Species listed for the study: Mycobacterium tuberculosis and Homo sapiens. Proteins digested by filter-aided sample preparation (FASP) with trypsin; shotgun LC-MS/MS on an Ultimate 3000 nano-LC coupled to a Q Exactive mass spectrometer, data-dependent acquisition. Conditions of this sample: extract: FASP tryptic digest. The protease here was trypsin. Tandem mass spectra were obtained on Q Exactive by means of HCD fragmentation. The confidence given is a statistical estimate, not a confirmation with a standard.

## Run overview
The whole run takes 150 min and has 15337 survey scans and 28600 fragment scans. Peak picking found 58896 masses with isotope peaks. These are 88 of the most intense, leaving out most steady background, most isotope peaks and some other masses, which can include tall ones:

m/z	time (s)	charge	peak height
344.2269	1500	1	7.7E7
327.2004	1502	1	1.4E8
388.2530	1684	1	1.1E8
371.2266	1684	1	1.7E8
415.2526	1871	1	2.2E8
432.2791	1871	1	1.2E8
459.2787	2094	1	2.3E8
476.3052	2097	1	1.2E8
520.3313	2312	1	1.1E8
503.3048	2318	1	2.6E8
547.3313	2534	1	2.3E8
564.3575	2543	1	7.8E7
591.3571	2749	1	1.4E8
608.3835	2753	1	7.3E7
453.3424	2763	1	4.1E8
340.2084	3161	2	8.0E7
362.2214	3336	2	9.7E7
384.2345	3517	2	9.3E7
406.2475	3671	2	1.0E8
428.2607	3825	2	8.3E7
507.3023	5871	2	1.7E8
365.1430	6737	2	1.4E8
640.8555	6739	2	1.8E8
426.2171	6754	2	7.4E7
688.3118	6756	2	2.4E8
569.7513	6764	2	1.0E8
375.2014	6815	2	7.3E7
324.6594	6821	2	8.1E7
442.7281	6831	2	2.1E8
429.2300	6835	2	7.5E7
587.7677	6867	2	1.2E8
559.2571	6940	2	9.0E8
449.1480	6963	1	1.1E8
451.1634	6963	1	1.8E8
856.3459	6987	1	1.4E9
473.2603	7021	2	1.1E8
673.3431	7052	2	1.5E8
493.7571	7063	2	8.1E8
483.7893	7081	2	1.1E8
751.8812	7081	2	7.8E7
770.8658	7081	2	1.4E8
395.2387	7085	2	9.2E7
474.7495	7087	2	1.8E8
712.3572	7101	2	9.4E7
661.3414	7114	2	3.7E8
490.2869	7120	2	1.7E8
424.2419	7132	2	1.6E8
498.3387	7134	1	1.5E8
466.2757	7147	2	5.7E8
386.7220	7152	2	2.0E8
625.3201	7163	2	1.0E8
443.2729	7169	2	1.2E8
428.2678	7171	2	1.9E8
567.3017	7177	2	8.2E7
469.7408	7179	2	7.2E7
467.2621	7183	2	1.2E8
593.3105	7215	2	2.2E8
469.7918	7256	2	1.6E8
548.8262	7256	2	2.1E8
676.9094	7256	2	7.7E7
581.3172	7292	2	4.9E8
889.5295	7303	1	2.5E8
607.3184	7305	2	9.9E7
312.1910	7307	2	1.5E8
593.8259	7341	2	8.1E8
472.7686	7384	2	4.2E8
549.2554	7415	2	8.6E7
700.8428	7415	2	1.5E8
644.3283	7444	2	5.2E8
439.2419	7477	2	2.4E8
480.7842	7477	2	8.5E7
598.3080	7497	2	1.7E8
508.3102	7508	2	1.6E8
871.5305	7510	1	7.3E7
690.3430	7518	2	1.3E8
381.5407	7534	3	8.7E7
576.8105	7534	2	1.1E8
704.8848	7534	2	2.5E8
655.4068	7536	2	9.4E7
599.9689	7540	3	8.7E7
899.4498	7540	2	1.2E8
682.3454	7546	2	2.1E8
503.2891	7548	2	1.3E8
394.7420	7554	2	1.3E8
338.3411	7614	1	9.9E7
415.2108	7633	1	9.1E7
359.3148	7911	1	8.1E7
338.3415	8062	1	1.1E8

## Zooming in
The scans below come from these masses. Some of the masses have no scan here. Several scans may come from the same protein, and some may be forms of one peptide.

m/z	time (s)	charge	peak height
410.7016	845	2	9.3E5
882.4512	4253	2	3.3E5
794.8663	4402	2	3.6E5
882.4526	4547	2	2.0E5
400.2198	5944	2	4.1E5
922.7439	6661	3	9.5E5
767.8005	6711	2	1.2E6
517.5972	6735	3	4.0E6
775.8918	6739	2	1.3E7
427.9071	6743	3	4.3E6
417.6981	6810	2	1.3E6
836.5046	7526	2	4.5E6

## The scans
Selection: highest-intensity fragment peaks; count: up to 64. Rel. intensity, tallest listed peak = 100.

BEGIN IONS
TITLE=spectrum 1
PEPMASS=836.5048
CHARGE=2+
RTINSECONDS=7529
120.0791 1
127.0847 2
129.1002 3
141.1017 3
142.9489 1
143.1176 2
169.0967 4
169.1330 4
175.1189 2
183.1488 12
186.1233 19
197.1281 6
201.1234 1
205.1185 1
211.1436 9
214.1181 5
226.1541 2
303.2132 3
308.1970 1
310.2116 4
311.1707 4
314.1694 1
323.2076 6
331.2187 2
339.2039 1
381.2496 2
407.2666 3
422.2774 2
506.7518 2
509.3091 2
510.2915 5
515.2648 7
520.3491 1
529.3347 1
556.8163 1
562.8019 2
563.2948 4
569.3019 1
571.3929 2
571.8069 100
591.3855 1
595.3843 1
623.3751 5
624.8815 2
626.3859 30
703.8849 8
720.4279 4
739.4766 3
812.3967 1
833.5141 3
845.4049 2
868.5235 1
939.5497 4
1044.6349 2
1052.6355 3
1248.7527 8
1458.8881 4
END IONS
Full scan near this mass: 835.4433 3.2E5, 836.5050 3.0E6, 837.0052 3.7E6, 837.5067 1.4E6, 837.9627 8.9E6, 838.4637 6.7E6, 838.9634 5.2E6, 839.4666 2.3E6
Matched peaks: 205.1185 (y2 +SV); 529.3347 (y5 +PKV); 626.3859 (y6 +P); 739.4766 (y7 +L); 939.5497 (y9 +AE); 1052.6355 (y10 +I); 1248.7527 (y12 +PV); 624.8815 (y12 2+); 1458.8881 (y14 +PL); 214.1181 (b2 +NV); 311.1707 (b3 +P); 186.1233 (a2); 308.1970 (internal PLP); 310.2116 (internal VPL); 314.1694 (internal IAE); 323.2076 (internal PPK); 381.2496 (internal PVIA); 407.2666 (internal VPLP); 422.2774 (internal PPKV); 509.3091 (internal PPKVS); 510.2915 (internal PVIAE); 520.3491 (internal PLPVI); 591.3855 (internal PLPVIA); 623.3751 (internal PVIAEL)
Shortlist:
- NVPLPVIAELPPKVSV (near certain)
Source protein: Immunoglobulin heavy constant mu (IGHM, P01871) (or a close relative)

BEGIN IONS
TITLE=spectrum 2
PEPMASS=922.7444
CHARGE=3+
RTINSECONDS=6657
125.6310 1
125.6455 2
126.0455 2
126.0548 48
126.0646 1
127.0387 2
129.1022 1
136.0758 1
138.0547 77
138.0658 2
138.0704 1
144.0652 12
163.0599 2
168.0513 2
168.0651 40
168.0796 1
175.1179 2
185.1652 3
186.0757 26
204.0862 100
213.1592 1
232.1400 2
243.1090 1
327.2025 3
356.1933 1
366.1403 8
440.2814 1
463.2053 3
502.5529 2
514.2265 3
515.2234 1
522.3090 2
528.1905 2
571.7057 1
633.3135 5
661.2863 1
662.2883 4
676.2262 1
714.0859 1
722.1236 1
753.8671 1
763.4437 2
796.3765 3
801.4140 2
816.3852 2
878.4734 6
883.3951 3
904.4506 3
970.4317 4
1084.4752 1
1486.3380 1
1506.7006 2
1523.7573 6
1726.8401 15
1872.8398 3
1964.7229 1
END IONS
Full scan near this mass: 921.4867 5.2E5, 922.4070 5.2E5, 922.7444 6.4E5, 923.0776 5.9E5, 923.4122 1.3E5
Matched peaks: 175.1179 (y1 +R); 232.1400 (y2 +G); 463.2053 (y4 +C(+57.02)A); 633.3135 (y6 +GL); 796.3765 (y7 +Y); 883.3951 (y8 +S); 970.4317 (y9 +S); 1084.4752 (y10 +N); 213.1592 (b2 +LV); 327.2025 (b3 +N); 440.2814 (b4 +L); 185.1652 (a2); 138.0547 (HexNAc fragment); 144.0652 (HexNAc fragment); 168.0651 (HexNAc-2H2O); 186.0757 (HexNAc-H2O); 204.0862 (HexNAc); 366.1403 (HexHexNAc); 528.1905 (Hex2HexNAc); 1523.7573 (Y0); 1726.8401 (Y1); 136.0758 (immonium Y)
Shortlist:
- LVNLNSSYGLC(+57.02)AGR with an N-glycan of about 1241 Da, composition not settled, taking the precursor as the M+1 isotope peak (very likely)
Source protein: Scavenger receptor cysteine-rich domain-containing protein DMBT1 (DMBT1, Q9UGM3)

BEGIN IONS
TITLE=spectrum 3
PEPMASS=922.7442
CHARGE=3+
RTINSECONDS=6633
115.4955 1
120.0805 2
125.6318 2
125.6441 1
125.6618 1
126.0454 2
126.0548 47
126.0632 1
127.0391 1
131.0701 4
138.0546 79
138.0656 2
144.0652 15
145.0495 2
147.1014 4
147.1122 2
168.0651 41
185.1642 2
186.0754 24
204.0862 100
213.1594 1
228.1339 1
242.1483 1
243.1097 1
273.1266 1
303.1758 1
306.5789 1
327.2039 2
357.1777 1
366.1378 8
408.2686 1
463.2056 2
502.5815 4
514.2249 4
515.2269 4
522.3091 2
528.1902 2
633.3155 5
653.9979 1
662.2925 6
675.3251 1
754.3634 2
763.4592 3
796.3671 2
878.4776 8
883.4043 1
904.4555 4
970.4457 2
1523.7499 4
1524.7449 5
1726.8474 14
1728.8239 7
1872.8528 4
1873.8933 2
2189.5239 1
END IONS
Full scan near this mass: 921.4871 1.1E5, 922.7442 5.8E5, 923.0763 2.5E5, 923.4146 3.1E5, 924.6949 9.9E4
Matched peaks: 303.1758 (y3 +AGR); 463.2056 (y4 +C(+57.02)); 633.3155 (y6 +GL); 796.3671 (y7 +Y); 883.4043 (y8 +S); 970.4457 (y9 +S); 213.1594 (b2 +LV); 327.2039 (b3 +N); 185.1642 (a2); 138.0546 (HexNAc fragment); 144.0652 (HexNAc fragment); 168.0651 (HexNAc-2H2O); 186.0754 (HexNAc-H2O); 204.0862 (HexNAc); 366.1378 (HexHexNAc); 528.1902 (Hex2HexNAc); 1523.7499 (Y0); 1726.8474 (Y1); 228.1339 (internal NL); 1524.7449 (Y0 isotope)
Shortlist:
- LVNLNSSYGLC(+57.02)AGR plus an N-glycan near 1241 Da; its composition is open, taking the precursor as the M+1 isotope peak (very likely)
Source protein: Scavenger receptor cysteine-rich domain-containing protein DMBT1 (DMBT1, Q9UGM3)

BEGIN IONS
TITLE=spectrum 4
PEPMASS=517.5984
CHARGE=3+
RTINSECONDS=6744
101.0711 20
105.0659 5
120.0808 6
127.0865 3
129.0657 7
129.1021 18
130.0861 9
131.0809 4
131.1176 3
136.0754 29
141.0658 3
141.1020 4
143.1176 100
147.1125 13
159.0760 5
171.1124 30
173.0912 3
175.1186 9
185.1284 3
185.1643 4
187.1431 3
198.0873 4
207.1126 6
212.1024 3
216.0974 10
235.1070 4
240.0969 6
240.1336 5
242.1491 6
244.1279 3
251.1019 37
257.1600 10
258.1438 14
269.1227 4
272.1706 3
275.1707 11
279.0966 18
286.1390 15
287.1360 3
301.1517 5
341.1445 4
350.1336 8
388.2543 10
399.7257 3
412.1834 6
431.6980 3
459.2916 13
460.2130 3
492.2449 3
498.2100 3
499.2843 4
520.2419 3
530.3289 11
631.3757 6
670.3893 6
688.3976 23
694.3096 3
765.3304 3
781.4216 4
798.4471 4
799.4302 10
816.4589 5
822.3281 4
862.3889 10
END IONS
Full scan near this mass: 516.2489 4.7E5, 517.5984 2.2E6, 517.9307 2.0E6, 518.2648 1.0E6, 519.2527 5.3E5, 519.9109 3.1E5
Matched peaks: 147.1125 (y1 +K); 275.1707 (y2 +Q); 388.2543 (y3 +L); 459.2916 (y4 +A); 530.3289 (y5 +A); 631.3757 (y6 +T); 688.3976 (y7 +G); 816.4589 (y8 +Q); 171.1124 (b2 +GL); 286.1390 (b3 +D); 520.2419 (b5 +YA); 129.1021 (y1-H2O); 130.0861 (y1-NH3); 257.1600 (y2-H2O); 670.3893 (y7-H2O); 798.4471 (y8-H2O); 799.4302 (y8-NH3); 399.7257 (y8-H2O 2+); 143.1176 (a2); 258.1438 (a3); 492.2449 (a5); 131.0809 (internal AS-CO); 141.0658 (internal AS-H2O); 159.0760 (internal AS); 173.0912 (internal TA); 185.1284 (internal AL); 198.0873 (internal SQ-H2O); 207.1126 (internal YA-CO); 216.0974 (internal SQ); 235.1070 (internal YA); 242.1491 (internal LQ); 244.1279 (internal TAA); 251.1019 (internal DY-CO); 269.1227 (internal ASQ-H2O); 279.0966 (internal DY); 287.1360 (internal ASQ); 301.1517 (internal GTAA); 350.1336 (internal DYA); 101.0711 (immonium Q); 136.0754 (immonium Y)
Shortlist:
- GLDYASQQGTAALQK (near certain)
Source protein: Bactericidal permeability-increasing protein (BPI, P17213)

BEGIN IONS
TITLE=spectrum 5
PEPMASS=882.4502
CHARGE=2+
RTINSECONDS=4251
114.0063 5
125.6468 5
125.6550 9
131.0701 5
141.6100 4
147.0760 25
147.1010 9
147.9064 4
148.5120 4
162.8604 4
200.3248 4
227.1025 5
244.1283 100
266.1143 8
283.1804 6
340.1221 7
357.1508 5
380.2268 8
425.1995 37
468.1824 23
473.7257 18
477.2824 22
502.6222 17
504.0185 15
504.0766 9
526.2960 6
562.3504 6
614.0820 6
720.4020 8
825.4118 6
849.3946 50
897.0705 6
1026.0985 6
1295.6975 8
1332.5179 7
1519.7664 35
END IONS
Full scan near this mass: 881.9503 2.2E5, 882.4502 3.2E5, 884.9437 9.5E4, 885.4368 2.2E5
Matched peaks: none made
Shortlist: none found

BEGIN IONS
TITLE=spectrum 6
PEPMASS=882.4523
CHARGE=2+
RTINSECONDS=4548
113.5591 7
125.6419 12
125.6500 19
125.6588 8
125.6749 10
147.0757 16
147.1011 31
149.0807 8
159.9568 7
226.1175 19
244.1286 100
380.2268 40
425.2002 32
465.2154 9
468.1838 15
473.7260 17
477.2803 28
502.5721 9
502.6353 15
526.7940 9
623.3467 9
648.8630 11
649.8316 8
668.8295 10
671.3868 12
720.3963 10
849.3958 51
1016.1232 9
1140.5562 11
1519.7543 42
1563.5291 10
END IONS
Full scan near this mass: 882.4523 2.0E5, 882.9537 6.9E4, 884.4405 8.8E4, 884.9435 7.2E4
Matched peaks: 1519.7543 (y12); 244.1286 (b2 +DK); 226.1175 (b2-H2O)
Shortlist:
- DKMVLEC(+57.02)LLNLMQR picked at isotope +1 (long shot)
Source protein: HEAT repeat-containing protein 4 (HEATR4, Q86WZ0), if the peptide is right

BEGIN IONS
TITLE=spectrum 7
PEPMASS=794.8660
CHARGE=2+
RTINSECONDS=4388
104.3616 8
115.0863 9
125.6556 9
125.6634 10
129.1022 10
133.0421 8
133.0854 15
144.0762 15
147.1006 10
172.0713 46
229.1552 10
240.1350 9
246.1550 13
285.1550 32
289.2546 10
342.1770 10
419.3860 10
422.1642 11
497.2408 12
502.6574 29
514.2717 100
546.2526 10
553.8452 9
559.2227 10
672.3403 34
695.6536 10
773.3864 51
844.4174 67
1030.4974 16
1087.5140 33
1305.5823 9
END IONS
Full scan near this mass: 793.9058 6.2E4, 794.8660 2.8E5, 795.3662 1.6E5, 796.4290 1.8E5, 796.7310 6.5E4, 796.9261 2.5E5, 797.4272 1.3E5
Matched peaks: 246.1550 (y2 +AR); 514.2717 (y5 +PGN); 672.3403 (y7 +SA); 773.3864 (y8 +T); 844.4174 (y9 +A); 1030.4974 (y10 +W); 1087.5140 (y11 +G); 172.0713 (b1 +(+43.01)-Q); 285.1550 (b2 +L); 342.1770 (b3 +G); 559.2227 (b5 +C(+57.02)G); 497.2408 (y5-NH3); 144.0762 (a1); 133.0421 (immonium C(cam))
Shortlist:
- (+43.01)-QLGC(+57.02)GWATSAPGNAR (very likely)
Source protein: Scavenger receptor cysteine-rich domain-containing protein DMBT1 (DMBT1, Q9UGM3)

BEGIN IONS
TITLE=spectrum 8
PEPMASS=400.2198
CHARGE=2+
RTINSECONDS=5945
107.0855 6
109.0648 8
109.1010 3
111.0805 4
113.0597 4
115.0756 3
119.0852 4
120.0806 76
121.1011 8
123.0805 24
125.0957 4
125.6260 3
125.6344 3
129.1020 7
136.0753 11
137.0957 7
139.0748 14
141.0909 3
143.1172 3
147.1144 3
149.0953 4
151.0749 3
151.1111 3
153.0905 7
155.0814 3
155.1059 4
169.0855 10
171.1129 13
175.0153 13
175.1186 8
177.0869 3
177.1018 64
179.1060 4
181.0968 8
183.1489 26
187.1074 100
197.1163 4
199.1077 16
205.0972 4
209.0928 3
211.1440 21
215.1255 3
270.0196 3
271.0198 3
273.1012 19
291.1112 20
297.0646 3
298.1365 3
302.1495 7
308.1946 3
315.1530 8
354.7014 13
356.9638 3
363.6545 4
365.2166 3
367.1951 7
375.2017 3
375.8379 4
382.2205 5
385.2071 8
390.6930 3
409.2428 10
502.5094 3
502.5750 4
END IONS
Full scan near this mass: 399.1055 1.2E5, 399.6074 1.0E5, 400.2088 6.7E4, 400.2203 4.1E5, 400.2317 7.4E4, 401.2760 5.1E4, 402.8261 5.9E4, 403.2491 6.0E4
Matched peaks: 187.1074 (y2 +PA); 385.2071 (y4 +PT); 205.0972 (b2 +GF); 302.1495 (b3 +P); 367.1951 (y4-H2O); 177.1018 (a2); 171.1129 (internal PT-CO); 181.0968 (internal PT-H2O); 183.1489 (internal PL-CO); 199.1077 (internal PT); 211.1440 (internal PL); 308.1946 (internal PLP); 409.2428 (internal PLPT); 120.0806 (immonium F)
Shortlist:
- GFPLPTPA (very likely)
Source protein: Bactericidal permeability-increasing protein (BPI, P17213)

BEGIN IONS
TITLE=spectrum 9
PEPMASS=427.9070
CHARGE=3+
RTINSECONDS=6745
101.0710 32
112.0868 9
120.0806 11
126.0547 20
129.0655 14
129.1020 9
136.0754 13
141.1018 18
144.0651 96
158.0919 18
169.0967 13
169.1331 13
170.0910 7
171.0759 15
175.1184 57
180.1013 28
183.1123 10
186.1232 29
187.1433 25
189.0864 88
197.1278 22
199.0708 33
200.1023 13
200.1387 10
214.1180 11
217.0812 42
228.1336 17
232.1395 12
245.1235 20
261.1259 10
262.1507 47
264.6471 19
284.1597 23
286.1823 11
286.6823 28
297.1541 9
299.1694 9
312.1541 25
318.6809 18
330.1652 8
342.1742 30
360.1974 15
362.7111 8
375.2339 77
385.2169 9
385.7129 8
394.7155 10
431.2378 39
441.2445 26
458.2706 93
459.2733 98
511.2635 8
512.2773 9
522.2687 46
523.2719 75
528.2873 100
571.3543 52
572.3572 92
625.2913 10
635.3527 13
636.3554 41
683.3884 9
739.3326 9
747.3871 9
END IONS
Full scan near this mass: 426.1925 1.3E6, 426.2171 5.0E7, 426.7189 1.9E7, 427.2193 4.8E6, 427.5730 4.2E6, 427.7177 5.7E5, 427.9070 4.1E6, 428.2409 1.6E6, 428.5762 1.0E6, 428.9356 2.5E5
Matched peaks: 175.1184 (y1 +R); 262.1507 (y2 +S); 299.1694 (b3 +VAQ); 441.2445 (b5 +AA); 158.0919 (y1-NH3); 245.1235 (y2-NH3); 101.0710 (immonium Q); 112.0868 (immonium R-NH3)
Shortlist:
- VAQAASGIIAHSR picked at isotope +1 (toss-up)
Source protein: Uncharacterized protein (ERS007720_04879, A0A655JST9, Mycobacterium tuberculosis), if the peptide is right

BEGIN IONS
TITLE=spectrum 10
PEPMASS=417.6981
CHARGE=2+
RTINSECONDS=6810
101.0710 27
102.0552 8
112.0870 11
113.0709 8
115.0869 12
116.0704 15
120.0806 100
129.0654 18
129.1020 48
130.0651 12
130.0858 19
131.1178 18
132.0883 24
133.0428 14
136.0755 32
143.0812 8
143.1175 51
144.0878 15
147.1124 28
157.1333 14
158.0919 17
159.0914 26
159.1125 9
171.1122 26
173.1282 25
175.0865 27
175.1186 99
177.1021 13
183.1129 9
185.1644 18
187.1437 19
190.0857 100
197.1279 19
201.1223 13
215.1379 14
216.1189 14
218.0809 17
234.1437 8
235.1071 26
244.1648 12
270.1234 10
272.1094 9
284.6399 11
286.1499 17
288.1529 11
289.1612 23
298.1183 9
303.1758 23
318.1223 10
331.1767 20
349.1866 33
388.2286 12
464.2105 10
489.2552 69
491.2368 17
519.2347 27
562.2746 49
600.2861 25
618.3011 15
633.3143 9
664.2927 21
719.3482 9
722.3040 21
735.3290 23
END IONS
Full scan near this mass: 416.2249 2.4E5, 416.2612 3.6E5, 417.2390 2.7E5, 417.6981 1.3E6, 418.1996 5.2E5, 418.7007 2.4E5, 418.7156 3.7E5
Matched peaks: 175.1186 (y1 +R); 664.2927 (y6); 735.3290 (y7 +A); 171.1122 (b2 +VA); 158.0919 (y1-NH3); 318.1223 (y2-NH3); 143.1175 (a2); 112.0870 (immonium R-NH3); 133.0428 (immonium C(cam))
Shortlist:
- VAAGNSC(+57.02)R (long shot)
Source protein: Talin-1 (TLN1, Q9Y490) (or a close relative), if the peptide is right

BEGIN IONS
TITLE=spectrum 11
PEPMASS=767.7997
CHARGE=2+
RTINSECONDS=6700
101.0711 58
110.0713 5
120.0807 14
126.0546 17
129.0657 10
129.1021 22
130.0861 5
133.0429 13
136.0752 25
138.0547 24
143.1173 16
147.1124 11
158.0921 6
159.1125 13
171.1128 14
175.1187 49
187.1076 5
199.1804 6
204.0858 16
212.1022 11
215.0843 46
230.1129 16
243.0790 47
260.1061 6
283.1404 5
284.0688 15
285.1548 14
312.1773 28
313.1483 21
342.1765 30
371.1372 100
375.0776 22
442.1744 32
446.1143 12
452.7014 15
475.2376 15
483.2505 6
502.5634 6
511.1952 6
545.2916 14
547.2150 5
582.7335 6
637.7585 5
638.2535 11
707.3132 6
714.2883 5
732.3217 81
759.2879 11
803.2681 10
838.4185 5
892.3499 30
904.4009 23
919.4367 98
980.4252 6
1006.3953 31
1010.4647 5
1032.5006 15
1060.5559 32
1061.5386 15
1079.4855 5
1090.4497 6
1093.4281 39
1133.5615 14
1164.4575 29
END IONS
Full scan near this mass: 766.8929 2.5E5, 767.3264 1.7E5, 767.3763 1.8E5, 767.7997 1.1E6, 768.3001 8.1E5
Matched peaks: 175.1187 (y1 +R); 312.1773 (y2 +H); 475.2376 (y3 +Y); 732.3217 (y5 +PC(+57.02)); 892.3499 (y6 +C(+57.02)); 1006.3953 (y7 +N); 1093.4281 (y8 +S); 547.2150 (y8 2+); 1164.4575 (y9 +A); 582.7335 (y9 2+); 243.0790 (b2 +C(+39.99)V); 371.1372 (b3 +Q); 442.1744 (b4 +A); 803.2681 (b7 +SNC(+57.02)); 158.0921 (y1-NH3); 637.7585 (y10-H2O 2+); 638.2535 (y10-NH3 2+); 511.1952 (b5-H2O); 215.0843 (a2); 759.2879 (p-NH3 2+); 101.0711 (immonium Q); 110.0713 (immonium H); 133.0429 (immonium C(cam)); 136.0752 (immonium Y)
Shortlist:
- C(+39.99)VQASNC(+57.02)PC(+57.02)YHR (likely)
Source protein: Mucin-5AC (MUC5AC, P98088), if the peptide is right

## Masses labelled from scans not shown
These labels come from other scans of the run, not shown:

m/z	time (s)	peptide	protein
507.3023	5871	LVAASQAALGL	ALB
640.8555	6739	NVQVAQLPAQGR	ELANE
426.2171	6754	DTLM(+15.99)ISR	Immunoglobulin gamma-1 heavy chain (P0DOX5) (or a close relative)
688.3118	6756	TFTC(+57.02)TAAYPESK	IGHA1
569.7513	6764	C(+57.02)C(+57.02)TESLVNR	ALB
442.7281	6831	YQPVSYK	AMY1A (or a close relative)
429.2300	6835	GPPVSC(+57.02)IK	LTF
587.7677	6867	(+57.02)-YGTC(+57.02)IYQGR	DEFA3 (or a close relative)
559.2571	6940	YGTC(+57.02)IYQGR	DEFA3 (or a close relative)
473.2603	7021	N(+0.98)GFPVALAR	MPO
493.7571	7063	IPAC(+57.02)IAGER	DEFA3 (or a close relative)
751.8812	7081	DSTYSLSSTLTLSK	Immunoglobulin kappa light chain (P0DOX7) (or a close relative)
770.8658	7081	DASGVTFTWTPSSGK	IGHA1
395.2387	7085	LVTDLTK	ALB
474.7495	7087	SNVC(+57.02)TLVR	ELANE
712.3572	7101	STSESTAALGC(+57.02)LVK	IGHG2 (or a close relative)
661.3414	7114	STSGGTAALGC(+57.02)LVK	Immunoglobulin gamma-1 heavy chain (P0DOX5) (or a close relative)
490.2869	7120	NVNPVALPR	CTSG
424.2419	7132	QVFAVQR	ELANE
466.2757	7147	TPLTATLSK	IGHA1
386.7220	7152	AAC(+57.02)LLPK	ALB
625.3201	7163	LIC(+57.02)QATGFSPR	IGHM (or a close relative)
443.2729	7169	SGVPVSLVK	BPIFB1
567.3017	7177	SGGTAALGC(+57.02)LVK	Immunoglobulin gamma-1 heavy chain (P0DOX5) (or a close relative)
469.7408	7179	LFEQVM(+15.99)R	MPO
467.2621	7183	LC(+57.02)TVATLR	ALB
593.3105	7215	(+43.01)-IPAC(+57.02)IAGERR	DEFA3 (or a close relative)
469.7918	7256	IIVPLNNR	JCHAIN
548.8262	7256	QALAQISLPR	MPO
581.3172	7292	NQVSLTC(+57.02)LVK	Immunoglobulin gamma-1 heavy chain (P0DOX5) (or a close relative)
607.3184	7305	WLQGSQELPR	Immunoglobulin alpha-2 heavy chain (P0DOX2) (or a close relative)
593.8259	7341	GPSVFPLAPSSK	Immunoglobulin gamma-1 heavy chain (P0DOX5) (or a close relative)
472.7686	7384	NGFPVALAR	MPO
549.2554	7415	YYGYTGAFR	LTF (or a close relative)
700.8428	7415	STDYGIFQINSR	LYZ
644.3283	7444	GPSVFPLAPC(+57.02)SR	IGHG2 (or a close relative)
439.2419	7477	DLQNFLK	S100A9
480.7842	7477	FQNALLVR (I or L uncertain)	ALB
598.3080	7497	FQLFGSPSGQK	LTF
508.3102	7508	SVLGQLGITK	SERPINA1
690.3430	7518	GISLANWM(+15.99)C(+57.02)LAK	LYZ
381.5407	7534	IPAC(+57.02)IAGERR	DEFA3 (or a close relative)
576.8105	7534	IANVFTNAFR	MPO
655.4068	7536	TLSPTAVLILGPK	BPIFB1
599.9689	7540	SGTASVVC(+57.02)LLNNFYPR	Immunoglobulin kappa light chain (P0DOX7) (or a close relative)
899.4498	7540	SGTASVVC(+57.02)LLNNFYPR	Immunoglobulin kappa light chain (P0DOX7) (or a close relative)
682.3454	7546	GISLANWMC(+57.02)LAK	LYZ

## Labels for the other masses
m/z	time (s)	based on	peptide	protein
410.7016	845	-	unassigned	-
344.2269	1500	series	probably a PEG-type polymer or detergent, one of a series with steps of C2H4O	-
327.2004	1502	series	probably a PEG-type polymer or detergent, one of a series with steps of C2H4O	-
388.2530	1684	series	probably a PEG-type polymer or detergent, one of a series with steps of C2H4O	-
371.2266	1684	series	probably a PEG-type polymer or detergent, one of a series with steps of C2H4O	-
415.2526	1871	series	probably a PEG-type polymer or detergent, one of a series with steps of C2H4O	-
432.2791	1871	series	probably a PEG-type polymer or detergent, one of a series with steps of C2H4O	-
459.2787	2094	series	probably a PEG-type polymer or detergent, one of a series with steps of C2H4O	-
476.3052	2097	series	probably a PEG-type polymer or detergent, one of a series with steps of C2H4O	-
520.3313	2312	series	probably a PEG-type polymer or detergent, one of a series with steps of C2H4O	-
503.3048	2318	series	probably a PEG-type polymer or detergent, one of a series with steps of C2H4O	-
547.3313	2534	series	probably a PEG-type polymer or detergent, one of a series with steps of C2H4O	-
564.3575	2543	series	probably a PEG-type polymer or detergent, one of a series with steps of C2H4O	-
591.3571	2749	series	probably a PEG-type polymer or detergent, one of a series with steps of C2H4O	-
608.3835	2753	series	probably a PEG-type polymer or detergent, one of a series with steps of C2H4O	-
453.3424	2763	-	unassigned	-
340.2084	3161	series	probably a PEG-type polymer or detergent, one of a series with steps of C2H4O	-
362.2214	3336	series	probably a PEG-type polymer or detergent, one of a series with steps of C2H4O	-
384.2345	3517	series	probably a PEG-type polymer or detergent, one of a series with steps of C2H4O	-
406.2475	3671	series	probably a PEG-type polymer or detergent, one of a series with steps of C2H4O	-
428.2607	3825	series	probably a PEG-type polymer or detergent, one of a series with steps of C2H4O	-
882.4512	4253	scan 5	unassigned	-
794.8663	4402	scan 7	(+43.01)-QLGC(+57.02)GWATSAPGNAR	DMBT1
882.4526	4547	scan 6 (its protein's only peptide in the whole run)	DKMVLEC(+57.02)LLNLMQR picked at isotope +1 (only a guess)	HEATR4, if the peptide is right (rests on one peptide)
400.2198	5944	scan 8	GFPLPTPA	BPI
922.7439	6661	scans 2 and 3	LVNLNSSYGLC(+57.02)AGR carrying about 1241 Da of N-glycan of unsettled composition, taking the precursor as the M+1 isotope peak	DMBT1
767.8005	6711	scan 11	C(+39.99)VQASNC(+57.02)PC(+57.02)YHR (uncertain)	MUC5AC, if the peptide is right
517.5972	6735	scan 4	GLDYASQQGTAALQK	BPI
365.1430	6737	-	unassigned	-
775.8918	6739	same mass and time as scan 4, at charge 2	GLDYASQQGTAALQK	BPI
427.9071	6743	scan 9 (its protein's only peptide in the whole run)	VAQAASGIIAHSR picked at isotope +1 (only a guess)	Uncharacterized protein (A0A655JST9), if the peptide is right (rests on one peptide)
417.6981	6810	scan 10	VAAGNSC(+57.02)R (only a guess)	TLN1 (or a close relative), if the peptide is right
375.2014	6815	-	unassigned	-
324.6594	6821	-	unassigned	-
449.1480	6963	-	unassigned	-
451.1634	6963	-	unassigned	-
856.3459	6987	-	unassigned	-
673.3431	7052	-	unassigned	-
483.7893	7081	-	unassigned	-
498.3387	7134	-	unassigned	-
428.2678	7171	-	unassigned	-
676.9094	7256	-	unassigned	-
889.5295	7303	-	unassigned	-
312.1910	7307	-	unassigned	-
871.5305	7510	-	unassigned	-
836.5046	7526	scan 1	NVPLPVIAELPPKVSV	IGHM (or a close relative)
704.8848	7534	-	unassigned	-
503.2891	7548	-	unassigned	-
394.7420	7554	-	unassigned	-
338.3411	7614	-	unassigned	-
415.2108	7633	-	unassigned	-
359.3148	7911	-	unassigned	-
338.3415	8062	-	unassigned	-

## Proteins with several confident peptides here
- Scans 2, 3 and 7: 2 peptides of Scavenger receptor cysteine-rich domain-containing protein DMBT1 (DMBT1, Q9UGM3). These scans cover residues 403-417 and 1885-1898 of its 2413 residues.
- Scans 4 and 8: 2 peptides of Bactericidal permeability-increasing protein (BPI, P17213). These scans cover residues 44-58 and 455-462 of its 487 residues.